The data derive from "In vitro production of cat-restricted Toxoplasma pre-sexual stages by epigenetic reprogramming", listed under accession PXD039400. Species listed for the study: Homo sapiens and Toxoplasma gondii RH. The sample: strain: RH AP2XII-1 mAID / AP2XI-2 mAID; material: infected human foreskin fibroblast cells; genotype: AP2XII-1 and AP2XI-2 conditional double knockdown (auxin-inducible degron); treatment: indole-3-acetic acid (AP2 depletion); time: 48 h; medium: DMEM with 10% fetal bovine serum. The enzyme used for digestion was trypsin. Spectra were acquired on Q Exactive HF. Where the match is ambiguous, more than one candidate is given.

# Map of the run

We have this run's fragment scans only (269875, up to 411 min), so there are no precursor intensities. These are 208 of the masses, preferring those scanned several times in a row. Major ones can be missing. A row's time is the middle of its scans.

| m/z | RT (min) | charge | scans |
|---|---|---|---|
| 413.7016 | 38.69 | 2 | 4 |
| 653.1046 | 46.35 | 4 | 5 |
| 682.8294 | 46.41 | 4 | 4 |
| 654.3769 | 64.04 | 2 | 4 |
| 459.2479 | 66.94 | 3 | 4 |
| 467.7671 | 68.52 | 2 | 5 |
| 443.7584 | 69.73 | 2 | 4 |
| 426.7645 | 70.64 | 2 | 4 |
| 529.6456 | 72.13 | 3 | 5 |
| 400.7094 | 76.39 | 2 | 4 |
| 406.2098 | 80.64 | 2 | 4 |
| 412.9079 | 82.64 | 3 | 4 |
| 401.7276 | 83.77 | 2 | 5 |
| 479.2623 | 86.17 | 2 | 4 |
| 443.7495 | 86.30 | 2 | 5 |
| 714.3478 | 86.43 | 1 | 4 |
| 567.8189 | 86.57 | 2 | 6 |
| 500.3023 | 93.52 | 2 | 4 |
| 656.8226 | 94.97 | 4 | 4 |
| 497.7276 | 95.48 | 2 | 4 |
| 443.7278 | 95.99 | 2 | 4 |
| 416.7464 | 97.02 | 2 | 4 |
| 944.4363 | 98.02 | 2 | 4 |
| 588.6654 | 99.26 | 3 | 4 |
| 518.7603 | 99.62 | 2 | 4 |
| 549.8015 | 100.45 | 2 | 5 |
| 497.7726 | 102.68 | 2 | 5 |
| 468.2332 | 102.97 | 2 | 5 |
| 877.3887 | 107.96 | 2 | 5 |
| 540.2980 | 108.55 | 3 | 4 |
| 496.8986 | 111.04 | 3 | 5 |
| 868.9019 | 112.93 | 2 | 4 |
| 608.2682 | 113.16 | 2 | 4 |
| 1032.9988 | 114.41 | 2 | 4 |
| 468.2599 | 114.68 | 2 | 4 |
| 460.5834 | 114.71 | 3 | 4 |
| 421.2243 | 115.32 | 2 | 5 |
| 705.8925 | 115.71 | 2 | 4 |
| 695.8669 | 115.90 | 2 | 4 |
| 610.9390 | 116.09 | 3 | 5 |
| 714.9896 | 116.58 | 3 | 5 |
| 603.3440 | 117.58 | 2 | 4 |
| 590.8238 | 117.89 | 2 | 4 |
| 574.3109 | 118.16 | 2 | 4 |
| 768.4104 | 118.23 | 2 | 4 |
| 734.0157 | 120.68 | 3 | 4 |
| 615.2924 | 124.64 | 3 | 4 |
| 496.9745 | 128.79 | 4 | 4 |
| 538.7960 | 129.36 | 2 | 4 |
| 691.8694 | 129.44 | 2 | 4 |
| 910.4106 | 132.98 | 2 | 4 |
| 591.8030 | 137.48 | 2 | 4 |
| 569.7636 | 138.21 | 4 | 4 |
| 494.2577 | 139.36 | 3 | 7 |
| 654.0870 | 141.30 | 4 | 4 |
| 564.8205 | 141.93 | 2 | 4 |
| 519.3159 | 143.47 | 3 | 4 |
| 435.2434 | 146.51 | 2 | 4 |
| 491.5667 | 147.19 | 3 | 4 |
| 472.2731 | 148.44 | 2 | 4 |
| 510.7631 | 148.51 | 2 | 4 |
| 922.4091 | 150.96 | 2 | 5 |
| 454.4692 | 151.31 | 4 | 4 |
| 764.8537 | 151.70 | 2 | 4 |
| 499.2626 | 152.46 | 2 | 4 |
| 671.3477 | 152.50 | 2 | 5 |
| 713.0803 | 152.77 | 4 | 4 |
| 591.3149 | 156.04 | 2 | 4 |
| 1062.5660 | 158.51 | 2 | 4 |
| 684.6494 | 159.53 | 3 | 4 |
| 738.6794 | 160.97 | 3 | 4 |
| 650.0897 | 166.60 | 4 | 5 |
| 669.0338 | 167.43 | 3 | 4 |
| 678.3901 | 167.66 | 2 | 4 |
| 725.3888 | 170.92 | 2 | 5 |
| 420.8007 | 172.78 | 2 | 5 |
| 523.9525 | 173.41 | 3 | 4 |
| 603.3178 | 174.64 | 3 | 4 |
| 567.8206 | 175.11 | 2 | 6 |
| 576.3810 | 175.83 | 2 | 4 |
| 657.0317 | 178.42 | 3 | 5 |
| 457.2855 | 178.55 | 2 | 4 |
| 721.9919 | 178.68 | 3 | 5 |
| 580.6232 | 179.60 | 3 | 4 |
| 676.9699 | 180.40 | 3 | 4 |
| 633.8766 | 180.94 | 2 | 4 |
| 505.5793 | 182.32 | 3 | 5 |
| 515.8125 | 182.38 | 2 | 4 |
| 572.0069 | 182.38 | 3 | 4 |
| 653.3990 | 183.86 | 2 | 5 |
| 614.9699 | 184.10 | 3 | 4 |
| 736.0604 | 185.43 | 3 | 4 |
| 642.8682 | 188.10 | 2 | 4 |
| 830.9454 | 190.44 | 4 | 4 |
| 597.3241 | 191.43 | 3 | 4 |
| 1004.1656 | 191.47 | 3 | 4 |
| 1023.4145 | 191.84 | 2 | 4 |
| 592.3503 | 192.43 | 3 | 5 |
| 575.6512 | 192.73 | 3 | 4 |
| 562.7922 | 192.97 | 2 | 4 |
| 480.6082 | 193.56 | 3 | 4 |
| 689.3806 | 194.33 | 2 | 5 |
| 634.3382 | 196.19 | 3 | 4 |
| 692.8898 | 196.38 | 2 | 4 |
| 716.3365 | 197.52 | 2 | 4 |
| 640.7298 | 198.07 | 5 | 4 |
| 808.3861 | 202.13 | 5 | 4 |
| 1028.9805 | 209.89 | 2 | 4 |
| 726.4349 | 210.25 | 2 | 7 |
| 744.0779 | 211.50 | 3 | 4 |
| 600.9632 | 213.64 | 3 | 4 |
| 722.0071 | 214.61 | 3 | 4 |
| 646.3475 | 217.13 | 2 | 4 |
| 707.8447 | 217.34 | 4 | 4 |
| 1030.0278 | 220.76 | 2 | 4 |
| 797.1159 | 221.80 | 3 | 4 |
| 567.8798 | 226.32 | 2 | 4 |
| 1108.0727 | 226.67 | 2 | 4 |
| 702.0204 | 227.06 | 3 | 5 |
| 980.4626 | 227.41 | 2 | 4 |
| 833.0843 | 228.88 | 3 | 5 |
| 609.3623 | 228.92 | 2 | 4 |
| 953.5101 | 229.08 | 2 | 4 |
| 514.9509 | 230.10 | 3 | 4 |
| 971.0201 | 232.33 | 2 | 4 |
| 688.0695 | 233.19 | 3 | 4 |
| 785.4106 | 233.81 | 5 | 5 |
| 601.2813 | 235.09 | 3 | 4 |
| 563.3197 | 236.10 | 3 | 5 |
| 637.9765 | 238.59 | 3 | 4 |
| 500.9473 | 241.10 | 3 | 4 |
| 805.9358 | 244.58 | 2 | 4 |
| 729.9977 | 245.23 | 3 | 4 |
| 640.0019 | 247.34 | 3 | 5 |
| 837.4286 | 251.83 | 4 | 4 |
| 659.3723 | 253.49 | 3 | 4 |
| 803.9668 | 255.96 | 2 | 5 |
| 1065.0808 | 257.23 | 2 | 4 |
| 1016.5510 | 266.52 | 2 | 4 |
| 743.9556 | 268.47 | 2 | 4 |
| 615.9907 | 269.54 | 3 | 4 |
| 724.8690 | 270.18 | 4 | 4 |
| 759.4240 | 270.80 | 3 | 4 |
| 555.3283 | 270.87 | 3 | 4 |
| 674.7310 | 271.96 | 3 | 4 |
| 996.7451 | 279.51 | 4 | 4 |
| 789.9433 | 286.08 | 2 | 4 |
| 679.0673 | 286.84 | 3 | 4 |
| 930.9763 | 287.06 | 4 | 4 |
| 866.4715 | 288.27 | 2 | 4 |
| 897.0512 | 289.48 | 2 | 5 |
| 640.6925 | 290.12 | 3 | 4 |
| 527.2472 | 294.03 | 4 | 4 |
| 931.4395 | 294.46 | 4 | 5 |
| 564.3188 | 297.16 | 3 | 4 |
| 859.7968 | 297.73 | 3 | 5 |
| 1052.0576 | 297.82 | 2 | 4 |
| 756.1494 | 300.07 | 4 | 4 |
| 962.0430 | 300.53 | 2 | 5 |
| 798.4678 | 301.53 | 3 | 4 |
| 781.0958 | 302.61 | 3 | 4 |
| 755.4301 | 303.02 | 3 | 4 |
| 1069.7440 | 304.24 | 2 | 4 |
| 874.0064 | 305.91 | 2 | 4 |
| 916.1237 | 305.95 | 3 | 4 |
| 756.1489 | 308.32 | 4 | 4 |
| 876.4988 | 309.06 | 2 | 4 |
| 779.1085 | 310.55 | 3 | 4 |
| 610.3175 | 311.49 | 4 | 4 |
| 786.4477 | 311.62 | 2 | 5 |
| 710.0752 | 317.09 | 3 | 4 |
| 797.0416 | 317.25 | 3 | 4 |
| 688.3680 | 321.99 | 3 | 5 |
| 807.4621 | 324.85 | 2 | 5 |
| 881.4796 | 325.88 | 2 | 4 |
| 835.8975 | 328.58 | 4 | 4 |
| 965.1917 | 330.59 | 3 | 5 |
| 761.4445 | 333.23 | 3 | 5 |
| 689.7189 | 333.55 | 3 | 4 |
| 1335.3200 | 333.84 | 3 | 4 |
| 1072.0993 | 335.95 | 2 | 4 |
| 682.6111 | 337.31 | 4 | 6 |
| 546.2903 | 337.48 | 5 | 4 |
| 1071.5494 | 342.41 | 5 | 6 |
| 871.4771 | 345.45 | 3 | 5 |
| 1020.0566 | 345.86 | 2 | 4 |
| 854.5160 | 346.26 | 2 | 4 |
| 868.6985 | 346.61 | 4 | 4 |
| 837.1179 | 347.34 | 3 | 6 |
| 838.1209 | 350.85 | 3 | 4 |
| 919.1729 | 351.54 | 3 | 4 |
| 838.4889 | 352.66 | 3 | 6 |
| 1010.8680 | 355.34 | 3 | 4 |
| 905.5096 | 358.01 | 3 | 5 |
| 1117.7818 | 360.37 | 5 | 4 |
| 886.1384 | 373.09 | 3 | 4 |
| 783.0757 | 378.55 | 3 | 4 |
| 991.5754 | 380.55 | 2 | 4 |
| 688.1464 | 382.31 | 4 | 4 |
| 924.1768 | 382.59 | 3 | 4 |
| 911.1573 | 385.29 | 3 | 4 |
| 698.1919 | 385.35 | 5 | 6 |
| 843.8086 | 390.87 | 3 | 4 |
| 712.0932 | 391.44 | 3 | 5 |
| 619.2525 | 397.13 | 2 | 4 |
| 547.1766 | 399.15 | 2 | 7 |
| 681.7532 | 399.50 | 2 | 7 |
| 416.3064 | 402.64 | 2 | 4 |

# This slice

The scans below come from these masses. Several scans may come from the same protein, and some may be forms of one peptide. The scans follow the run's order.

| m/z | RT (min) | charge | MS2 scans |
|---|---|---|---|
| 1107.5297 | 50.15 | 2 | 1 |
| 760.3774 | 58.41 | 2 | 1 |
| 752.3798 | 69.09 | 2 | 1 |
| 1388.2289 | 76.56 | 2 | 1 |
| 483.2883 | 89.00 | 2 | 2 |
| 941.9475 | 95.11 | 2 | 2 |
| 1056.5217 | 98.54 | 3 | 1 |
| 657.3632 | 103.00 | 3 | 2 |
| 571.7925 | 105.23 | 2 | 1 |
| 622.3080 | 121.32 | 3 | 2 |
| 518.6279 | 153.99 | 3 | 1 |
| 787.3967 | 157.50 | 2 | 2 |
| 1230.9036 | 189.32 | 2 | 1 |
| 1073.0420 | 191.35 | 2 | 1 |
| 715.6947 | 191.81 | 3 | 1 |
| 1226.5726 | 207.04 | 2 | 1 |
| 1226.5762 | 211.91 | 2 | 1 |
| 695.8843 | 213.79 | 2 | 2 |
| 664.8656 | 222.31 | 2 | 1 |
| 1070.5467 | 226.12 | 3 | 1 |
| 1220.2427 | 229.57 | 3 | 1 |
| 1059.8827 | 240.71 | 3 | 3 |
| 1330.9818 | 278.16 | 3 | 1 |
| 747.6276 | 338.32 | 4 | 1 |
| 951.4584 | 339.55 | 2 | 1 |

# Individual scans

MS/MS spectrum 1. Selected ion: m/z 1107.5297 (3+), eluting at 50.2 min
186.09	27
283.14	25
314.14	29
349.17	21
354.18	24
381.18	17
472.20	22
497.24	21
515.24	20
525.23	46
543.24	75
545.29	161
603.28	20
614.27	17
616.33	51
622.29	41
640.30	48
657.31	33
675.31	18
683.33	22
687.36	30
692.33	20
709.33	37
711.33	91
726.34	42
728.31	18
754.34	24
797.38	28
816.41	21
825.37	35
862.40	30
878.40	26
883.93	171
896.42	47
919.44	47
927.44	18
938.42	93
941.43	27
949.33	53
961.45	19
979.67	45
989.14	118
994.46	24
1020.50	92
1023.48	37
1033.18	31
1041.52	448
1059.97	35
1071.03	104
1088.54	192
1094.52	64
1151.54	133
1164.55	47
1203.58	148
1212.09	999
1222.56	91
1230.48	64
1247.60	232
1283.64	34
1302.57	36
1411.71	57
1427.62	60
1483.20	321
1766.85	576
Sequences that fit:
- GQPAPDTSAAPNATTTAPEEGANKPQEAAPVSDK picked at isotope +2 - 99%
Source protein: Translation initiation factor IF-2 (BN1205_047050, A0A0F7UUS5, Toxoplasma gondii)
Labelled peaks:
* 186.09 = b2
* 283.14 = b3
* 314.14 = internal PDT
* 349.17 = y3
* 354.18 = b4
* 472.20 = internal PDTSA
* 497.24 = internal PQEAA
* 543.24 = internal PDTSAA
* 545.29 = y5
* 616.33 = y6
* 687.36 = y7
* 726.34 = a8
* 754.34 = b8
* 797.38 = a9
* 816.41 = y8
* 825.37 = b9
* 878.40 = b10-H2O
* 883.93 = y17++
* 896.42 = b10
* 919.44 = y18++
* 927.44 = y9-NH3
* 961.45 = y19-NH3++
* 1020.50 = y20++
* 1041.52 = y10
* 1071.03 = y21++
* 1203.58 = y24-NH3++
* 1212.09 = y24++
* 1247.60 = y25++
* 1283.64 = y12
* 1411.71 = y14
* 1483.20 = y30++
* 1766.85 = y17

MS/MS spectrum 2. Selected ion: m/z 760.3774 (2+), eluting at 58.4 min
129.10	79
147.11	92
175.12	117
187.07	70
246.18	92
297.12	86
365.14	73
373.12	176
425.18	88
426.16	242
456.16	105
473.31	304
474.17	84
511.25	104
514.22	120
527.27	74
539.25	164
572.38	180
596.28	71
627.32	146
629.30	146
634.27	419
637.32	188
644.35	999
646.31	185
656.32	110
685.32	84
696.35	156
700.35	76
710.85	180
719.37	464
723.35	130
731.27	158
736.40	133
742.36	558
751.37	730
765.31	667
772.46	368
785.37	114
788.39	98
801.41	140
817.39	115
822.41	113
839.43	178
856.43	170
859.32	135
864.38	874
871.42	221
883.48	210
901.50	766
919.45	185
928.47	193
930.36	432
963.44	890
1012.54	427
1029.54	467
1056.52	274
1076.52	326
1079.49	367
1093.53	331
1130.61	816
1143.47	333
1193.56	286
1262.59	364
Sequences that fit:
- QNM(+15.99)TQEEAVNLVK - 99%
Source protein: proteasome endopeptidase complex (TGRH88_043360, A0A7J6K0U6, Toxoplasma gondii)
Labelled peaks:
* 129.10 = y1-H2O
* 147.11 = y1
* 246.18 = y2
* 373.12 = b3-NH3
* 473.31 = y4
* 474.17 = b4-NH3
* 572.38 = y5
* 696.35 = y12++
* 731.27 = b6-NH3
* 751.37 = p-H2O++
* 772.46 = y7
* 859.32 = b7-H2O
* 883.48 = y8-H2O
* 901.50 = y8
* 930.36 = b8-H2O
* 1012.54 = y9-NH3
* 1130.61 = y10
* 1143.47 = b10-H2O
Probably mixed in: QQGEIVVMGGDEEK (2+, m/z 759.86): y6 634.27, y7 765.31, y8 864.38, y9 963.44

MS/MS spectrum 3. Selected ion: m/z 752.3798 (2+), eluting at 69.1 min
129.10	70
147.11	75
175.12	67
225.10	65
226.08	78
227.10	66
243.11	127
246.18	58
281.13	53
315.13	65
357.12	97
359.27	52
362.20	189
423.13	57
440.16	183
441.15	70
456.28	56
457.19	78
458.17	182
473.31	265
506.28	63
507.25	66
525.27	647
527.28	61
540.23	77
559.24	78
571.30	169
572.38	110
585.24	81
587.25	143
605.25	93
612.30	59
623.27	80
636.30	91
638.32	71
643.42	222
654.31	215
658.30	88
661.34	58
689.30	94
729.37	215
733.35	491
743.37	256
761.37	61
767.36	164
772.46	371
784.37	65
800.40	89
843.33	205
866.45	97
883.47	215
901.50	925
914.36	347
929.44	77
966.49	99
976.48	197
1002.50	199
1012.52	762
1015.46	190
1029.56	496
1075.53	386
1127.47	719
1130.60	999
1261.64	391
Compared with scan 2, the neutral mass is about 16.00 Da lighter. The peaks in common include that scan's y1, y2, y4, y5, y7, y8 and y10.
Sequences that fit:
- QNMTQEEAVNLVK - 99%
Source protein: proteasome endopeptidase complex (TGRH88_043360, A0A7J6K0U6, Toxoplasma gondii)
Labelled peaks:
* 129.10 = y1-H2O
* 147.11 = y1
* 225.10 = b2-H2O
* 226.08 = b2-NH3
* 243.11 = b2
* 246.18 = y2
* 357.12 = b3-NH3
* 359.27 = y3
* 456.28 = y4-NH3
* 457.19 = b4-H2O
* 458.17 = b4-NH3
* 473.31 = y4
* 506.28 = y9-H2O++
* 572.38 = y5
* 585.24 = b5-H2O
* 643.42 = y6
* 743.37 = p-H2O++
* 772.46 = y7
* 843.33 = b7-H2O
* 901.50 = y8
* 914.36 = b8-H2O
* 1012.52 = y9-NH3
* 1029.56 = y9
* 1127.47 = b10-H2O
* 1130.60 = y10
* 1261.64 = y11

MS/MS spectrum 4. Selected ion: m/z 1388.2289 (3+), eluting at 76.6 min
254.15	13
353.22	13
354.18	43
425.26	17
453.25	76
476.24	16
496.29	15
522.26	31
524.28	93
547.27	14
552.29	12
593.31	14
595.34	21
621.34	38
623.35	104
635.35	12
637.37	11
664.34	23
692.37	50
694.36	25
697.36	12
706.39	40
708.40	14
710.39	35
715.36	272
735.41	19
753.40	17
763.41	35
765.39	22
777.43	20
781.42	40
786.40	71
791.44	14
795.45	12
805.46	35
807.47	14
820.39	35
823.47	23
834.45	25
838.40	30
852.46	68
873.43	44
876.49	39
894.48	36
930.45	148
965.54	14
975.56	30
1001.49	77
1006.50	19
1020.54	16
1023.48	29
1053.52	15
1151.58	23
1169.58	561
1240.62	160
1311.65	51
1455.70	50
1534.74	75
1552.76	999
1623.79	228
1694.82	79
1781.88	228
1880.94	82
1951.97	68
Sequences that fit: unidentified
A peptide near this m/z would explain some peaks: LASVPAGGAVAVSAAPGSAAPAAGSAPAAAEEK (2+, m/z 1387.73): y4 476.24, y5 547.27, y7 715.36, y8 786.40, b10 823.47, y9 873.43, y10 930.45, y11 1001.49, y13 1169.58, y14 1240.62, y15 1311.65, y17 1455.70, y18 1552.76, y22 1880.94, y23 1951.97

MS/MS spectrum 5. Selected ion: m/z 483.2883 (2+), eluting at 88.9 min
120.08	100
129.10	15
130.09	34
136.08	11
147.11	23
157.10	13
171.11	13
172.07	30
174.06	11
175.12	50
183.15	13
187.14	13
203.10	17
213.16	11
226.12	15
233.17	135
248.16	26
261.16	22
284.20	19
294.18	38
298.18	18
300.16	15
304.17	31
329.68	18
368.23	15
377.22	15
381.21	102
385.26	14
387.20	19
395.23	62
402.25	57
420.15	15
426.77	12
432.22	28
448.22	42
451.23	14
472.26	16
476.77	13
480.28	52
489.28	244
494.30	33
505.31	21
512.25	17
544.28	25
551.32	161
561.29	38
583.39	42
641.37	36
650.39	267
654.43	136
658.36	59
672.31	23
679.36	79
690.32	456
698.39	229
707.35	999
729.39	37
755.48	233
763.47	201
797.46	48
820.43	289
Sequences that fit:
- TTIVAVSFK - 99%
Source protein: proteasome endopeptidase complex (TGRH88_043360, A0A7J6K0U6, Toxoplasma gondii)
Labelled peaks:
* 120.08 = imm F
* 129.10 = y1-H2O
* 130.09 = y1-NH3
* 147.11 = y1
* 203.10 = b2
* 284.20 = internal IVA
* 294.18 = y2
* 298.18 = b3-H2O
* 381.21 = y3
* 480.28 = y4
* 551.32 = y5
* 650.39 = y6
* 763.47 = y7

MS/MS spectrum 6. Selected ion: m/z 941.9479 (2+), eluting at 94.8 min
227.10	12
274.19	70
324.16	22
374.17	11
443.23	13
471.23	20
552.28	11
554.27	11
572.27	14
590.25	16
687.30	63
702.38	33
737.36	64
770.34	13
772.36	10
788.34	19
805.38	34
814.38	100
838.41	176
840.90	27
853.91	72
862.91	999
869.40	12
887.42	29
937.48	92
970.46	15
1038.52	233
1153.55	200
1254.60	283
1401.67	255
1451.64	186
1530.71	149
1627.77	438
Sequences that fit:
- SAPPEFTDTVTGQYDVR - 99%
Source protein: Translation initiation factor IF-2 (BN1205_047050, A0A0F7UUS5, Toxoplasma gondii)
Labelled peaks:
* 227.10 = internal PE
* 274.19 = y2
* 324.16 = internal PPE
* 374.17 = internal PEF
* 471.23 = internal PPEF
* 552.28 = y4
* 572.27 = internal PPEFT
* 590.25 = internal PEFTD
* 687.30 = internal PPEFTD
* 737.36 = y6
* 805.38 = y14-H2O++
* 814.38 = y14++
* 838.41 = y7
* 853.91 = y15-H2O++
* 862.91 = y15++
* 937.48 = y8
* 1038.52 = y9
* 1153.55 = y10
* 1254.60 = y11
* 1401.67 = y12
* 1530.71 = y13
* 1627.77 = y14

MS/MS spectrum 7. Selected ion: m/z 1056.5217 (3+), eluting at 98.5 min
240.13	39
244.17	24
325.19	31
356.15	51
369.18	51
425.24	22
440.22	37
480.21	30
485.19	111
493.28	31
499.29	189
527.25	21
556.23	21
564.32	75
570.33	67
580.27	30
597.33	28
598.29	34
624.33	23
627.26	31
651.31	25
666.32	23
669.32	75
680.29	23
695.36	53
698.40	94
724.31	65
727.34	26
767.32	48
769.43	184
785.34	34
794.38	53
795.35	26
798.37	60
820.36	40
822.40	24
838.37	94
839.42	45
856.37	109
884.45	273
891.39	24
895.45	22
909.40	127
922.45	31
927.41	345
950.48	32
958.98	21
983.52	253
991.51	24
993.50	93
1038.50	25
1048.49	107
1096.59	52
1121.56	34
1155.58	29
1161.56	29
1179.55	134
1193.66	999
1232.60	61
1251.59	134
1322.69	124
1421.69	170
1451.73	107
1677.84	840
Sequences that fit:
- EEPAAEASAAPGVAPAAPEEEPIVDAGAAPASPK - 99%
Source protein: Translation initiation factor IF-2 (BN1205_047050, A0A0F7UUS5, Toxoplasma gondii)
Labelled peaks:
* 240.13 = internal PAA
* 244.17 = y2
* 325.19 = internal APGV
* 356.15 = b3
* 369.18 = internal EPAA
* 425.24 = internal PIVD
* 440.22 = internal PAAEA
* 480.21 = b5-H2O
* 485.19 = internal PEEE
* 493.28 = internal PGVAPA
* 499.29 = y5
* 527.25 = internal PAAEAS
* 570.33 = y6
* 597.33 = y13++
* 624.33 = y7-NH3
* 627.26 = b6
* 680.29 = b7-H2O
* 767.32 = b8-H2O
* 769.43 = y9
* 785.34 = b8
* 838.37 = b9-H2O
* 839.42 = y17++
* 856.37 = b9
* 884.45 = y10
* 909.40 = b10-H2O
* 927.41 = b10
* 950.48 = y20-NH3++
* 958.98 = y20++
* 983.52 = y11
* 1096.59 = y12
* 1193.66 = y13
* 1251.59 = b14
* 1322.69 = y14
* 1451.73 = y15
* 1677.84 = y17

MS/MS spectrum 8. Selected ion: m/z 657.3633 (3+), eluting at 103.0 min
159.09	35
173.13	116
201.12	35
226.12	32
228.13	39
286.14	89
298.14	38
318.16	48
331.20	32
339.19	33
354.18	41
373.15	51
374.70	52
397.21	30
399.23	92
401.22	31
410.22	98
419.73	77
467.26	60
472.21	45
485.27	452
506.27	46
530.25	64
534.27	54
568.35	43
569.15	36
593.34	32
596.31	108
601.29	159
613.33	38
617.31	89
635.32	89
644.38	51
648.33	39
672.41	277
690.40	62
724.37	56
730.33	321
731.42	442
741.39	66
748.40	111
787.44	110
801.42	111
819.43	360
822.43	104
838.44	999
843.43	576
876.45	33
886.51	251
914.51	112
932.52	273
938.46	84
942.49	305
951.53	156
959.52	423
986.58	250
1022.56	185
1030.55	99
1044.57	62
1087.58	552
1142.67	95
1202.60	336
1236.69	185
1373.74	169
Sequences that fit:
- SIPEAVHTLALPQQPGPSK - 99%
Source protein: Translation initiation factor IF-2 (BN1205_047050, A0A0F7UUS5, Toxoplasma gondii)
Labelled peaks:
* 173.13 = a2
* 201.12 = b2
* 298.14 = internal PEA
* 331.20 = y3
* 354.18 = internal PQQ
* 397.21 = internal PEAV
* 419.73 = y8++
* 467.26 = y5-H2O
* 485.27 = y5
* 534.27 = internal PEAVH
* 596.31 = y6-NH3
* 613.33 = y6
* 635.32 = internal PEAVHT
* 724.37 = y7-NH3
* 741.39 = y7
* 838.44 = y8
* 951.53 = y9
* 1022.56 = y10
* 1236.69 = y12
* 1373.74 = y13

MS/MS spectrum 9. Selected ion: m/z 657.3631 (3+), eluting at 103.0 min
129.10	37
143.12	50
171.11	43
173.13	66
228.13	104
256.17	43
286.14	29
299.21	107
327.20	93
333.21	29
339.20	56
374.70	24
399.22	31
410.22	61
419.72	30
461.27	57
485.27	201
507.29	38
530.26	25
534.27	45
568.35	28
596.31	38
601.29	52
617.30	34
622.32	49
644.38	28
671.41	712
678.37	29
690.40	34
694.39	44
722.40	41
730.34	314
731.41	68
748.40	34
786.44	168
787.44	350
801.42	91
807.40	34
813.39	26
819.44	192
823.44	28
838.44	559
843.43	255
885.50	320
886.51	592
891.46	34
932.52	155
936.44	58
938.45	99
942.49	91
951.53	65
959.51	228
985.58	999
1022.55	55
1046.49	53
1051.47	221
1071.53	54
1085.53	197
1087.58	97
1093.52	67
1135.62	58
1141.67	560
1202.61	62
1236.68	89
The same precursor as scan 8 and at about the same time. The peaks in common include scan 8's y5, y8, y8++, y9, y10 and y12.
Sequences that fit:
- SIPEAVHTLALPQQPGPSK - 55%
Source protein: Translation initiation factor IF-2 (BN1205_047050, A0A0F7UUS5, Toxoplasma gondii), if the peptide is right
Labelled peaks:
* 129.10 = y1-H2O
* 173.13 = a2
* 419.72 = y8++
* 485.27 = y5
* 596.31 = y6-NH3
* 678.37 = y13-H2O++
* 838.44 = y8
* 951.53 = y9
* 1022.55 = y10
* 1236.68 = y12

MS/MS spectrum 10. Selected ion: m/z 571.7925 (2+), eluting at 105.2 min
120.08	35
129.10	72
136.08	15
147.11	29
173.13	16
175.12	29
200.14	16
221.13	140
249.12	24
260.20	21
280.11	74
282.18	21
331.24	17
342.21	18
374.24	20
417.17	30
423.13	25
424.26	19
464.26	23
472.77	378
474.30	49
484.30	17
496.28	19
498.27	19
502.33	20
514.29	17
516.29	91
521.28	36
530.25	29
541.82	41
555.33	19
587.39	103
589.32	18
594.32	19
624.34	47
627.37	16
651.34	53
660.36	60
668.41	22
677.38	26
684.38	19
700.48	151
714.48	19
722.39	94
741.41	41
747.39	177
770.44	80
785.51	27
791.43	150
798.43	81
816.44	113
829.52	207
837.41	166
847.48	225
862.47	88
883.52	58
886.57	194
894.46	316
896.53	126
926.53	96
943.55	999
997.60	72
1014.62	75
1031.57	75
Sequences that fit:
- TFFSAEELAK - 99%
Source protein: Translation initiation factor IF-2 (BN1205_047050, A0A0F7UUS5, Toxoplasma gondii)
Labelled peaks:
* 120.08 = imm F
* 129.10 = y1-H2O
* 147.11 = y1
* 200.14 = y2-H2O
* 221.13 = a2
* 249.12 = b2
* 331.24 = y3
* 521.28 = y9++
* 589.32 = y5
* 660.36 = y6
* 747.39 = y7
* 894.46 = y8

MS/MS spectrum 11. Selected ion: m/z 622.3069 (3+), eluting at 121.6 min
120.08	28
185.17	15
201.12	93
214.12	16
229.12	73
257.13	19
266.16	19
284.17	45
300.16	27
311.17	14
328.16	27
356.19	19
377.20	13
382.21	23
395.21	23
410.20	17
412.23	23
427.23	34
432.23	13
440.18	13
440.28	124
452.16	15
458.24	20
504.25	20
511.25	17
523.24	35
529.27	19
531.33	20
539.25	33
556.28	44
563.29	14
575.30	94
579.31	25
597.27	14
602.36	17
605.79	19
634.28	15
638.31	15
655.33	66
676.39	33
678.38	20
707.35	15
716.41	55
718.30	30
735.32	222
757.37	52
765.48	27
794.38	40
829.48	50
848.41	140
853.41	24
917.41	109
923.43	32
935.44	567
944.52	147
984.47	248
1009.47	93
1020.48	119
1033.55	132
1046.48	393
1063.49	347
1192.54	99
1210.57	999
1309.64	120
Sequences that fit:
- VEAAANVFQSLC(+57.02)YQHK - 99%
Source protein: proteasome endopeptidase complex (TGRH88_043360, A0A7J6K0U6, Toxoplasma gondii)
Labelled peaks:
* 120.08 = imm F
* 201.12 = a2
* 214.12 = internal NV
* 229.12 = b2
* 257.13 = internal AAN
* 266.16 = y2-H2O
* 284.17 = y2
* 300.16 = b3
* 356.19 = internal AANV
* 395.21 = y3-NH3
* 412.23 = y3
* 452.16 = internal C(+57.02)YQ
* 523.24 = y8-H2O++
* 539.25 = b6-NH3
* 556.28 = b6
* 575.30 = y4
* 597.27 = y9-NH3++
* 605.79 = y9++
* 638.31 = b7-NH3
* 655.33 = b7
* 718.30 = y5-NH3
* 735.32 = y5
* 848.41 = y6
* 935.44 = y7
* 1046.48 = y8-NH3
* 1063.49 = y8
* 1192.54 = y9-H2O
* 1210.57 = y9
* 1309.64 = y10
Probably mixed in: LTVPETGFPESEQQFR (3+, m/z 622.31): y5 707.35, y6 794.38, y7 923.43, y8 1020.48

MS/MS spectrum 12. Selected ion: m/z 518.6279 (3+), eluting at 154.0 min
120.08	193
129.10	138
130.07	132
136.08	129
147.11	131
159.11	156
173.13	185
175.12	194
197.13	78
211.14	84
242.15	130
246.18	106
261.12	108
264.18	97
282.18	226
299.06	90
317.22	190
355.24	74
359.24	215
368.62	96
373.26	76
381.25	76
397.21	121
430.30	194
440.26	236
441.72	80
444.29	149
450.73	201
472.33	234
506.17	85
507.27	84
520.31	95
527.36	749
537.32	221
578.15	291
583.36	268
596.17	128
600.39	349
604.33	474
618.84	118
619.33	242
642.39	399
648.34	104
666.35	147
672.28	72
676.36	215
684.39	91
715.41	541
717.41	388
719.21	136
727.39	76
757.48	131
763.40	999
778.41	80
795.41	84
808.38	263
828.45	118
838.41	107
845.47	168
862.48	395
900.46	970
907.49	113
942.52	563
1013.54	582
Sequences that fit:
- SVLQLLHSTSDVVR - 99%
Source protein: LisH domain-containing protein ARMC9 (ARMC9, Q7Z3E5, Homo sapiens)
Labelled peaks:
* 159.11 = a2
* 175.12 = y1
* 282.18 = b3-H2O
* 355.24 = internal LQL
* 373.26 = y3
* 441.72 = y8-H2O++
* 450.73 = y8++
* 507.27 = y9++
* 618.84 = y11-H2O++
* 619.33 = y11-NH3++
* 676.36 = y6
* 684.39 = y12++
* 763.40 = y7
* 900.46 = y8
* 1013.54 = y9

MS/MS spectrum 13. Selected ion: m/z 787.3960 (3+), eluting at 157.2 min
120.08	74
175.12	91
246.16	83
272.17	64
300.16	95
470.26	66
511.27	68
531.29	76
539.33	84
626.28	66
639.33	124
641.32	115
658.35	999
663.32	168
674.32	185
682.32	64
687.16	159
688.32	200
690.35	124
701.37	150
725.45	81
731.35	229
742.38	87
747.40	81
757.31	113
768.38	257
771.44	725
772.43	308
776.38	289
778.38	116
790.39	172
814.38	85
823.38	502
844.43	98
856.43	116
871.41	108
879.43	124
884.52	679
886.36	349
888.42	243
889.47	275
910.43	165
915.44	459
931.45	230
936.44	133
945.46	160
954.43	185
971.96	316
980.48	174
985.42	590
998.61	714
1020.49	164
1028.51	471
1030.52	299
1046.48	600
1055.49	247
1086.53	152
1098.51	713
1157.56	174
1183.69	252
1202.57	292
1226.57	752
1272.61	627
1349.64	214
Sequences that fit: no peptide assigned

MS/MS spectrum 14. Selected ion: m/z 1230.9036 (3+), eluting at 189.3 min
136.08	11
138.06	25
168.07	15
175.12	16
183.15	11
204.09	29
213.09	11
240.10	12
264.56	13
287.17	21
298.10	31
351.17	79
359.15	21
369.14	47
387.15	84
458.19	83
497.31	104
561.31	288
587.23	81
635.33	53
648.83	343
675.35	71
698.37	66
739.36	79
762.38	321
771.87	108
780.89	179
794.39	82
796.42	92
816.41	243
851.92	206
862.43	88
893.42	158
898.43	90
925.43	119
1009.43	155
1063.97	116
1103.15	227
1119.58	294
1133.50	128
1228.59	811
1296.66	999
Sequences that fit:
- EGSPLSQGHLLTEQTAAVYDAETGM(+15.99)YYSNPIGM(+15.99)K - 90%
Source protein: Translation initiation factor IF-2 (BN1205_047050, A0A0F7UUS5, Toxoplasma gondii)
Labelled peaks:
* 136.08 = imm Y
* 287.17 = y3-CH4SO
* 351.17 = y3
* 497.31 = y5-CH4SO
* 561.31 = y5
* 675.35 = y6
* 739.36 = b14++
* 762.38 = y7
* 780.89 = b15-H2O++
* 816.41 = b16-H2O++
* 851.92 = b17-H2O++
* 893.42 = b9
* 925.43 = y8
* 1119.58 = b11
* 1228.59 = b24++

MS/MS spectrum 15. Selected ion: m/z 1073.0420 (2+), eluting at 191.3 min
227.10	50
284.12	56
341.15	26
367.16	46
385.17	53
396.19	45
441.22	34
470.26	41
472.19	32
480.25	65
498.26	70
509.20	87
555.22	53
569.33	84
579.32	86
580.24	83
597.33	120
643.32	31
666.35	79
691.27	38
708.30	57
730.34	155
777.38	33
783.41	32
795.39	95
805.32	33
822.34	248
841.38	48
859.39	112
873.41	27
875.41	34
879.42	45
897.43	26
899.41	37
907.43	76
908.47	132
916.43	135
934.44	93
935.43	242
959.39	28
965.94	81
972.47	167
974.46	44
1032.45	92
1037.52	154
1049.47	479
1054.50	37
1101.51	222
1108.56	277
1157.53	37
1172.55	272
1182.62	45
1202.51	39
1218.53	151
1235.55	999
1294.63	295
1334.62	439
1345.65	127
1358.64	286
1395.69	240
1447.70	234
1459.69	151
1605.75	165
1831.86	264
Sequences that fit:
- LTVPEGTLVWNLNQAC(+57.02)DSK - 99%
Source protein: Translation initiation factor IF-2 (BN1205_047050, A0A0F7UUS5, Toxoplasma gondii)
Labelled peaks:
* 227.10 = internal PE
* 284.12 = internal PEG
* 385.17 = internal PEGT
* 498.26 = internal PEGTL
* 509.20 = y4
* 569.33 = a6
* 579.32 = b6-H2O
* 580.24 = y5
* 597.33 = b6
* 691.27 = y6-NH3
* 708.30 = y6
* 805.32 = y7-NH3
* 822.34 = y7
* 859.39 = y15-NH3++
* 907.43 = y16-H2O++
* 916.43 = y16++
* 935.43 = y8
* 1032.45 = y9-NH3
* 1049.47 = y9
* 1218.53 = y10-NH3
* 1235.55 = y10
* 1334.62 = y11
* 1447.70 = y12
* 1605.75 = y14
* 1831.86 = y16

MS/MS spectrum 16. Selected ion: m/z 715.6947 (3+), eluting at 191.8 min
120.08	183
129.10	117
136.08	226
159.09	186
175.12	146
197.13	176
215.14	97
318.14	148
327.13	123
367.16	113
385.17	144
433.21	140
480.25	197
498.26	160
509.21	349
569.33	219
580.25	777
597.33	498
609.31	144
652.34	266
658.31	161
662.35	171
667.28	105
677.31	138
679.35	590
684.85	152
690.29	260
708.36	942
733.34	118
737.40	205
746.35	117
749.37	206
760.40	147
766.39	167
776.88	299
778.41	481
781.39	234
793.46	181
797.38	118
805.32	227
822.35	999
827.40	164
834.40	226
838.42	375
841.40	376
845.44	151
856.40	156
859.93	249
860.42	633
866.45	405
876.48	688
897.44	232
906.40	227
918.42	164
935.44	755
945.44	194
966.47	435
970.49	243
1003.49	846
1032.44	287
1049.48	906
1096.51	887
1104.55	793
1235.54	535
Same neutral mass as scan 15, in a different charge state and at about the same time. The peaks in common include that scan's b6, y4, y7, y8, y9 and y10.
Sequences that fit:
- LTVPEGTLVWNLNQAC(+57.02)DSK - 90%
Source protein: Translation initiation factor IF-2 (BN1205_047050, A0A0F7UUS5, Toxoplasma gondii)
Labelled peaks:
* 129.10 = y1-H2O
* 159.09 = imm W
* 197.13 = b2-H2O
* 215.14 = b2
* 385.17 = internal PEGT
* 498.26 = internal PEGTL
* 509.21 = y4
* 597.33 = b6
* 690.29 = y6-H2O
* 793.46 = b8-H2O
* 805.32 = y7-NH3
* 822.35 = y7
* 935.44 = y8
* 1032.44 = y9-NH3
* 1049.48 = y9
* 1235.54 = y10

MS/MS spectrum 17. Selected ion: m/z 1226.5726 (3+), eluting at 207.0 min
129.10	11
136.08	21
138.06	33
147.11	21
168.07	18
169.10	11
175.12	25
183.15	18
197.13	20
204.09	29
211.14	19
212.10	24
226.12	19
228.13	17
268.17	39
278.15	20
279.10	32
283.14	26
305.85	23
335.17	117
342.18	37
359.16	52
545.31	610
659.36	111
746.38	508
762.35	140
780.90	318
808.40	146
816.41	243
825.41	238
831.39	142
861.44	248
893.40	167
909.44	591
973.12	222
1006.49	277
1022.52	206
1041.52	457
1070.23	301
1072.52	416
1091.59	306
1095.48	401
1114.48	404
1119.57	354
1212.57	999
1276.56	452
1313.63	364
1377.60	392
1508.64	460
Sequences that fit:
- EGSPLSQGHLLTEQTAAVYDAETGM(+15.99)YYSNPIGMK picked at isotope +3 - 85%
Source protein: Translation initiation factor IF-2 (BN1205_047050, A0A0F7UUS5, Toxoplasma gondii)
Labelled peaks:
* 129.10 = y1-H2O
* 136.08 = imm Y
* 147.11 = y1
* 183.15 = internal PL-CO
* 211.14 = internal PL
* 212.10 = internal NP
* 278.15 = y2
* 279.10 = internal YD
* 335.17 = y3
* 545.31 = y5
* 659.36 = y6
* 746.38 = y7
* 780.90 = b15-H2O++
* 816.41 = b16-H2O++
* 825.41 = b16++
* 893.40 = b9
* 909.44 = y8
* 1006.49 = b10
* 1072.52 = y9
* 1091.59 = a11
* 1119.57 = b11
* 1212.57 = y11-CH4SO
* 1276.56 = y11
* 1377.60 = y12

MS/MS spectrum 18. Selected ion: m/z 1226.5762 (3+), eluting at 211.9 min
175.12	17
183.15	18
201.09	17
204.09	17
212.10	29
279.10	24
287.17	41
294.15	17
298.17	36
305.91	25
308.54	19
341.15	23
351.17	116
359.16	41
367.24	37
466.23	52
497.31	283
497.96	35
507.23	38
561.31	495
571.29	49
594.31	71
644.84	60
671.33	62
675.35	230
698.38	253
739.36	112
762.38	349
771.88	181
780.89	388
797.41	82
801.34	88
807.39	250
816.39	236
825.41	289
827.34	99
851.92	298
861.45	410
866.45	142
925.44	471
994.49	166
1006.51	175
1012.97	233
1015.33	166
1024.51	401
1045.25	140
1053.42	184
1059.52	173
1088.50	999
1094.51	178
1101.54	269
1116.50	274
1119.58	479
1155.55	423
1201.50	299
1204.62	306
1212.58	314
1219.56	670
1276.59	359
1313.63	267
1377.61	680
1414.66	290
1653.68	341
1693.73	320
Sequences that fit:
- EGSPLSQGHLLTEQTAAVYDAETGMYYSNPIGM(+15.99)K picked at isotope +3 - 90%
Source protein: Translation initiation factor IF-2 (BN1205_047050, A0A0F7UUS5, Toxoplasma gondii)
Labelled peaks:
* 201.09 = internal AE
* 212.10 = internal NP
* 279.10 = internal YD
* 287.17 = y3-CH4SO
* 294.15 = y2
* 298.17 = internal SPL
* 341.15 = internal TEQ-H2O
* 351.17 = y3
* 359.16 = internal TEQ
* 466.23 = b5-H2O
* 497.31 = y5-CH4SO
* 561.31 = y5
* 675.35 = y6
* 698.38 = y7-CH4SO
* 739.36 = b14++
* 762.38 = y7
* 780.89 = b15-H2O++
* 816.39 = b16-H2O++
* 825.41 = b16++
* 851.92 = b17-H2O++
* 861.45 = y8-CH4SO
* 925.44 = y8
* 1006.51 = b10
* 1024.51 = y9-CH4SO
* 1088.50 = y9
* 1119.58 = b11
* 1155.55 = y10-CH4SO
* 1212.58 = y11-CH4SO
* 1219.56 = y10
* 1276.59 = y11
* 1377.61 = y12

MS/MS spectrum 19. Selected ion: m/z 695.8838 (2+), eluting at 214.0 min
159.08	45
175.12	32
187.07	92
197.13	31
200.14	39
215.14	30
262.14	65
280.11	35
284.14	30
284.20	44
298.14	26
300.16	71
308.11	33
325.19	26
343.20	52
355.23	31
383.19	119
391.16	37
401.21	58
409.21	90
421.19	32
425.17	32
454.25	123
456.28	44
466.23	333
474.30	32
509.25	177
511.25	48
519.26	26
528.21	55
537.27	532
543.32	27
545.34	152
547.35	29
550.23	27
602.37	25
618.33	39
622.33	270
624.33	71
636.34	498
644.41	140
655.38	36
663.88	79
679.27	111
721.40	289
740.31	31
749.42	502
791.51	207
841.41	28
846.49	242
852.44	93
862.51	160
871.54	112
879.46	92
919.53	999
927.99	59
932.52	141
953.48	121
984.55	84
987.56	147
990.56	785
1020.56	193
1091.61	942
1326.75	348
Sequences that fit:
- DALTAGLIVAGFDK - 99%
Source protein: proteasome endopeptidase complex (TGRH88_043360, A0A7J6K0U6, Toxoplasma gondii)
Labelled peaks:
* 159.08 = a2
* 187.07 = b2
* 197.13 = internal LT-H2O
* 215.14 = internal LT
* 262.14 = y2
* 284.20 = internal GLI
* 300.16 = b3
* 343.20 = internal LTAG
* 355.23 = internal AGLI
* 383.19 = b4-H2O
* 401.21 = b4
* 409.21 = y3
* 466.23 = y4
* 511.25 = b6-H2O
* 519.26 = y5-H2O
* 537.27 = y5
* 618.33 = y6-H2O
* 636.34 = y6
* 749.42 = y7
* 862.51 = y8
* 919.53 = y9
* 990.56 = y10
* 1091.61 = y11

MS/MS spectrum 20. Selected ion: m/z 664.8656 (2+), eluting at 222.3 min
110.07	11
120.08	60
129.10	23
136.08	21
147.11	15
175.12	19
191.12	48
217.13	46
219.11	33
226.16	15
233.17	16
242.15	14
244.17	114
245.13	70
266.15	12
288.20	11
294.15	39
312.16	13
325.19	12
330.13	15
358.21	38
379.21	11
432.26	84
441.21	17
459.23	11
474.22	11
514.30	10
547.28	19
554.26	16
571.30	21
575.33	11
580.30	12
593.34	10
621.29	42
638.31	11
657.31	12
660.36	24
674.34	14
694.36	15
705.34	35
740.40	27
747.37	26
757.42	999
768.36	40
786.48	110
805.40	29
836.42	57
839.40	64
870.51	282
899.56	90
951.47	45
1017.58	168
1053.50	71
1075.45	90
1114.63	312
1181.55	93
Sequences that fit:
- (+42.01)-ATPFLPLDSGLR - 99%
Source protein: Translation initiation factor IF-2 (BN1205_047050, A0A0F7UUS5, Toxoplasma gondii)
Labelled peaks:
* 120.08 = imm F
* 175.12 = y1
* 217.13 = internal PF-CO
* 245.13 = internal PF
* 288.20 = y2
* 294.15 = b3-H2O
* 312.16 = b3
* 358.21 = internal PFL
* 379.21 = y7++
* 432.26 = y4
* 441.21 = b4-H2O
* 459.23 = b4
* 547.28 = y5
* 660.36 = y6
* 740.40 = y7-NH3
* 757.42 = y7
* 870.51 = y8
* 1017.58 = y9
* 1114.63 = y10

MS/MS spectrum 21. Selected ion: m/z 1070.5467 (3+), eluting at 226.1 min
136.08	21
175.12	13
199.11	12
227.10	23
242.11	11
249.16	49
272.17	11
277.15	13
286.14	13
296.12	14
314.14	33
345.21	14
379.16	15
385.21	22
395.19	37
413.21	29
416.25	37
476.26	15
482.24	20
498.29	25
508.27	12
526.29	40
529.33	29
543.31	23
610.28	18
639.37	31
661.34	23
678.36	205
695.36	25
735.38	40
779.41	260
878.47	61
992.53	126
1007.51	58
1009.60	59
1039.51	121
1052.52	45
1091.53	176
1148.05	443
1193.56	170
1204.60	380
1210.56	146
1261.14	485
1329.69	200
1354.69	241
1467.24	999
Sequences that fit:
- YIPESVLILTRPDENSTAW(+31.99)NVTPVSYGR - 35%
Source protein: Translation initiation factor IF-2 (BN1205_047050, A0A0F7UUS5, Toxoplasma gondii), if the peptide is right
Labelled peaks:
* 136.08 = imm Y
* 175.12 = y1
* 199.11 = internal TP
* 227.10 = internal PE
* 249.16 = a2
* 277.15 = b2
* 296.12 = internal PES-H2O
* 314.14 = internal PES
* 385.21 = internal TPVS
* 413.21 = internal PESV
* 482.24 = y4
* 526.29 = internal PESVL
* 639.37 = internal PESVLI
* 661.34 = y6-NH3
* 678.36 = y6
* 779.41 = y7
* 878.47 = y8
* 992.53 = y9
* 1091.53 = y19++
* 1148.05 = y20++
* 1193.56 = y10-NH3
* 1204.60 = y21++
* 1261.14 = y22++
* 1467.24 = y26++

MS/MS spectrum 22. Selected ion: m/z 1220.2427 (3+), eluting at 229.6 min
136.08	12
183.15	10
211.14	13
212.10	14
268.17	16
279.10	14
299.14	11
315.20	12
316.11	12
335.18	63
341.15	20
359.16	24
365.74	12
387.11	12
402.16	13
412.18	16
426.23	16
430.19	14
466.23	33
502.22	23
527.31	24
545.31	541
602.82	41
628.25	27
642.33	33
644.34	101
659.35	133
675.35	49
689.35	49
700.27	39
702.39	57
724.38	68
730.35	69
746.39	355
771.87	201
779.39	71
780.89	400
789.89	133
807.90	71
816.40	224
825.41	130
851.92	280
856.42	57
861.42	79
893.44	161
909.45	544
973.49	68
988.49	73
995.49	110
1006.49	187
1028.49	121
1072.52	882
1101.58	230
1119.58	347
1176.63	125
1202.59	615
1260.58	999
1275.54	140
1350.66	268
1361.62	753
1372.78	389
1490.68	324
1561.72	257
Sequences that fit:
- EGSPLSQGHLLTEQTAAVYDAETGMYYSNPIGMK - 90%
Source protein: Translation initiation factor IF-2 (BN1205_047050, A0A0F7UUS5, Toxoplasma gondii)
Labelled peaks:
* 136.08 = imm Y
* 183.15 = internal PL-CO
* 211.14 = internal PL
* 212.10 = internal NP
* 268.17 = internal PIG
* 279.10 = internal YD
* 299.14 = internal SNP
* 316.11 = internal DAE
* 335.18 = y3
* 341.15 = internal TEQ-H2O
* 359.16 = internal TEQ
* 426.23 = internal PLSQ
* 430.19 = internal EQTA
* 466.23 = b5-H2O
* 545.31 = y5
* 642.33 = y6-NH3
* 659.35 = y6
* 675.35 = b13++
* 746.39 = y7
* 780.89 = b15-H2O++
* 789.89 = b15++
* 816.40 = b16-H2O++
* 825.41 = b16++
* 851.92 = b17-H2O++
* 909.45 = y8
* 988.49 = b10-H2O
* 1006.49 = b10
* 1072.52 = y9
* 1101.58 = b11-H2O
* 1119.58 = b11
* 1260.58 = y11
* 1361.62 = y12
* 1490.68 = y13
* 1561.72 = y14

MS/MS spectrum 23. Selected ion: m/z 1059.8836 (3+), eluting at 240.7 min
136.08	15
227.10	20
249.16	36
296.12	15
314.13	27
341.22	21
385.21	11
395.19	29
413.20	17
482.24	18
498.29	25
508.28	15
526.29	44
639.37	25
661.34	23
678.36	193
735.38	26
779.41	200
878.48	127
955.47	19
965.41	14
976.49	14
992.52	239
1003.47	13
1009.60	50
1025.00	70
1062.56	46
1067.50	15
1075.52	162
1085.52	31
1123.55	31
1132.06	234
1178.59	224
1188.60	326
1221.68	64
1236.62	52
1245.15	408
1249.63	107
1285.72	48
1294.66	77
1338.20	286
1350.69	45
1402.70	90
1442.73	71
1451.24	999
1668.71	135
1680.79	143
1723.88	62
Sequences that fit:
- YIPESVLILTRPDENSTAWNVTPVSYGR - 99%
Source protein: Translation initiation factor IF-2 (BN1205_047050, A0A0F7UUS5, Toxoplasma gondii)
Labelled peaks:
* 136.08 = imm Y
* 227.10 = internal PE
* 249.16 = a2
* 296.12 = internal PES-H2O
* 314.13 = internal PES
* 385.21 = internal TPVS
* 413.20 = internal PESV
* 482.24 = y4
* 526.29 = internal PESVL
* 639.37 = internal PESVLI
* 678.36 = y6
* 779.41 = y7
* 878.48 = y8
* 992.52 = y9
* 1025.00 = y18++
* 1075.52 = y19++
* 1123.55 = y20-NH3++
* 1132.06 = y20++
* 1178.59 = y10
* 1188.60 = y21++
* 1236.62 = y22-NH3++
* 1245.15 = y22++
* 1249.63 = y11
* 1338.20 = y24++
* 1350.69 = y12
* 1442.73 = y26-NH3++
* 1451.24 = y26++
* 1680.79 = y15
* 1723.88 = b15-NH3

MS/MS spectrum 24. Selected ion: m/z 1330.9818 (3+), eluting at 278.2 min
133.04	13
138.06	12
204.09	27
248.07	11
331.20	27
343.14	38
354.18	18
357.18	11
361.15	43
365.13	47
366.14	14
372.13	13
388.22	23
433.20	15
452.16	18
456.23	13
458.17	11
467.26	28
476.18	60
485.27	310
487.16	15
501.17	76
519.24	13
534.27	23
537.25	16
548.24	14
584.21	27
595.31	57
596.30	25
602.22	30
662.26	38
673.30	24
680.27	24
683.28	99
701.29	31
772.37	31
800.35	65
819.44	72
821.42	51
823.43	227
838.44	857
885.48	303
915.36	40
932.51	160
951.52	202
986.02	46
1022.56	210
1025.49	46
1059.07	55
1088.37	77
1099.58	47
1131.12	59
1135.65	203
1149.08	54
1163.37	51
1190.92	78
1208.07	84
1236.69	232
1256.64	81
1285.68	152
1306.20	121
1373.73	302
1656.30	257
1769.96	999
Sequences that fit:
- GFC(+57.02)SLDPC(+57.02)NETVVSYGSFSIPEAVHTLALPQQPGPSK picked at isotope +1 - 65%
- GFC(+57.02)SLDPC(+57.02)N(+0.98)ETVVSYGSFSIPEAVHTLALPQQPGPSK - 25%
The extra dalton could be deamidation or an isotope peak.
Source protein: Translation initiation factor IF-2 (BN1205_047050, A0A0F7UUS5, Toxoplasma gondii)
Labelled peaks for the first candidate:
* 133.04 = imm C(cam)
* 248.07 = internal C(+57.02)S
* 331.20 = y3
* 354.18 = internal PQQ
* 365.13 = b3
* 372.13 = internal PC(+57.02)N
* 388.22 = y4
* 452.16 = b4
* 467.26 = y5-H2O
* 476.18 = internal C(+57.02)SLD
* 485.27 = y5
* 487.16 = internal DPC(+57.02)N
* 501.17 = internal PC(+57.02)NE
* 534.27 = internal PEAVH
* 596.30 = y6-NH3
* 602.22 = internal PC(+57.02)NET
* 662.26 = b6-H2O
* 680.27 = b6
* 701.29 = internal PC(+57.02)NETV
* 821.42 = y8-NH3
* 838.44 = y8
* 885.48 = y17++
* 951.52 = y9
* 1022.56 = y10
* 1059.07 = y20++
* 1131.12 = y22++
* 1135.65 = y11
* 1236.69 = y12
* 1769.96 = y17

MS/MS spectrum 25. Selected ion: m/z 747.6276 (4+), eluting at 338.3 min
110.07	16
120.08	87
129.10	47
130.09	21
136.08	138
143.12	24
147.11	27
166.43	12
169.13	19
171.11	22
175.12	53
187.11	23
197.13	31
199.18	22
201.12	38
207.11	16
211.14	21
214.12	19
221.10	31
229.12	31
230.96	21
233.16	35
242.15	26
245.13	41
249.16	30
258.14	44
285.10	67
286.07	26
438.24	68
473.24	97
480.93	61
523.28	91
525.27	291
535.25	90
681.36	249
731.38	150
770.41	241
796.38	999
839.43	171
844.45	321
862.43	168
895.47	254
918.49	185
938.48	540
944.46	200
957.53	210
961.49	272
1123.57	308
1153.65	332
Sequences that fit:
- M(+15.99)HAGLIDAIKPFLDYYDLVDGVSYQK - 90%
Source protein: Torsin-1A (TOR1A, O14656, Homo sapiens)
Labelled peaks:
* 110.07 = imm H
* 120.08 = imm F
* 129.10 = y1-H2O
* 130.09 = y1-NH3
* 136.08 = imm Y
* 143.12 = internal GL-CO
* 147.11 = y1
* 171.11 = internal GL
* 187.11 = internal VS
* 201.12 = internal ID-CO
* 221.10 = b2-CH4SO
* 229.12 = internal ID
* 242.15 = internal AGL
* 245.13 = internal PF
* 258.14 = y2-NH3
* 285.10 = b2
* 438.24 = y3
* 473.24 = internal PFLD
* 525.27 = y4
* 681.36 = y6
* 731.38 = b19+++
* 796.38 = y7
* 895.47 = y8
* 938.48 = b9
* 1123.57 = y10

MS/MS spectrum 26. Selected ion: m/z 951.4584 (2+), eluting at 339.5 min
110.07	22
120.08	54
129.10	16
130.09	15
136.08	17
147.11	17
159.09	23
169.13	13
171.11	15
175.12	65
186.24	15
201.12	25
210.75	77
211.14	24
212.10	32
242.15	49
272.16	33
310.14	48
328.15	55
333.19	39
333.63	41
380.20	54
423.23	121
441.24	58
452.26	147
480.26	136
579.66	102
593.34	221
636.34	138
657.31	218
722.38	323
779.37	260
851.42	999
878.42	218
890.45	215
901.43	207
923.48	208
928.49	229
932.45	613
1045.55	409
Sequences that fit: no reliable match

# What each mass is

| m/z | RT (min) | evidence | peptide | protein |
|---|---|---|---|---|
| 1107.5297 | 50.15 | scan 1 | GQPAPDTSAAPNATTTAPEEGANKPQEAAPVSDK picked at isotope +2 | Translation initiation factor IF-2 (A0A0F7UUS5) |
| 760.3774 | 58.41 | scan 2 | QNM(+15.99)TQEEAVNLVK | proteasome endopeptidase complex (A0A7J6K0U6) |
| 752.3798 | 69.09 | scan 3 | QNMTQEEAVNLVK | proteasome endopeptidase complex (A0A7J6K0U6) |
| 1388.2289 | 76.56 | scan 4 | no label | - |
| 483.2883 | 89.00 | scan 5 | TTIVAVSFK | proteasome endopeptidase complex (A0A7J6K0U6) |
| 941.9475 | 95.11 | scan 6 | SAPPEFTDTVTGQYDVR | Translation initiation factor IF-2 (A0A0F7UUS5) |
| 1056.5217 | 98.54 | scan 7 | EEPAAEASAAPGVAPAAPEEEPIVDAGAAPASPK | Translation initiation factor IF-2 (A0A0F7UUS5) |
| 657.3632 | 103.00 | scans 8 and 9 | SIPEAVHTLALPQQPGPSK | Translation initiation factor IF-2 (A0A0F7UUS5) |
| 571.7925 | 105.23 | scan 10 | TFFSAEELAK | Translation initiation factor IF-2 (A0A0F7UUS5) |
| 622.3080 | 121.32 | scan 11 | VEAAANVFQSLC(+57.02)YQHK | proteasome endopeptidase complex (A0A7J6K0U6) |
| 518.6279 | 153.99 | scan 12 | SVLQLLHSTSDVVR | ARMC9 |
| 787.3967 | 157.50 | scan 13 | no label | - |
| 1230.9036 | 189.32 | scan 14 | EGSPLSQGHLLTEQTAAVYDAETGM(+15.99)YYSNPIGM(+15.99)K | Translation initiation factor IF-2 (A0A0F7UUS5) |
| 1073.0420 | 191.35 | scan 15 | LTVPEGTLVWNLNQAC(+57.02)DSK | Translation initiation factor IF-2 (A0A0F7UUS5) |
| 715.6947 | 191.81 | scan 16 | LTVPEGTLVWNLNQAC(+57.02)DSK | Translation initiation factor IF-2 (A0A0F7UUS5) |
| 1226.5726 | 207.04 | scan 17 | EGSPLSQGHLLTEQTAAVYDAETGM(+15.99)YYSNPIGMK picked at isotope +3 | Translation initiation factor IF-2 (A0A0F7UUS5) |
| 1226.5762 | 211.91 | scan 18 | EGSPLSQGHLLTEQTAAVYDAETGMYYSNPIGM(+15.99)K picked at isotope +3 | Translation initiation factor IF-2 (A0A0F7UUS5) |
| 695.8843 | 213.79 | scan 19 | DALTAGLIVAGFDK | proteasome endopeptidase complex (A0A7J6K0U6) |
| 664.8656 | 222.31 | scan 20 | (+42.01)-ATPFLPLDSGLR | Translation initiation factor IF-2 (A0A0F7UUS5) |
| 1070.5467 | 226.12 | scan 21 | YIPESVLILTRPDENSTAW(+31.99)NVTPVSYGR (only a guess) | Translation initiation factor IF-2 (A0A0F7UUS5), if the peptide is right |
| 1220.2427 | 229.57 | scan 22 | EGSPLSQGHLLTEQTAAVYDAETGMYYSNPIGMK | Translation initiation factor IF-2 (A0A0F7UUS5) |
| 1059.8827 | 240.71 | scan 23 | YIPESVLILTRPDENSTAWNVTPVSYGR | Translation initiation factor IF-2 (A0A0F7UUS5) |
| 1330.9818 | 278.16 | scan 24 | GFC(+57.02)SLDPC(+57.02)NETVVSYGSFSIPEAVHTLALPQQPGPSK picked at isotope +1 (uncertain) | Translation initiation factor IF-2 (A0A0F7UUS5) |
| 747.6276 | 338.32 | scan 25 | M(+15.99)HAGLIDAIKPFLDYYDLVDGVSYQK | TOR1A |
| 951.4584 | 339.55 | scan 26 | no label | - |

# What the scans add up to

- Scans 1, 6, 7, 8, 10, 14, 15, 16, 17, 18, 20, 22, 23 and 24: 10 peptides of Translation initiation factor IF-2 (BN1205_047050, A0A0F7UUS5, Toxoplasma gondii). These scans cover residues 2-13, 21-39, 70-86, 145-209, 323-332, 361-394 and 521-588 of its 604 residues. Scans 9 and 21 may belong here too.
- Scans 2, 3, 5, 11 and 19: 4 peptides of proteasome endopeptidase complex (TGRH88_043360, A0A7J6K0U6, Toxoplasma gondii). These scans cover residues 170-178, 247-276 and 316-328 of its 369 residues.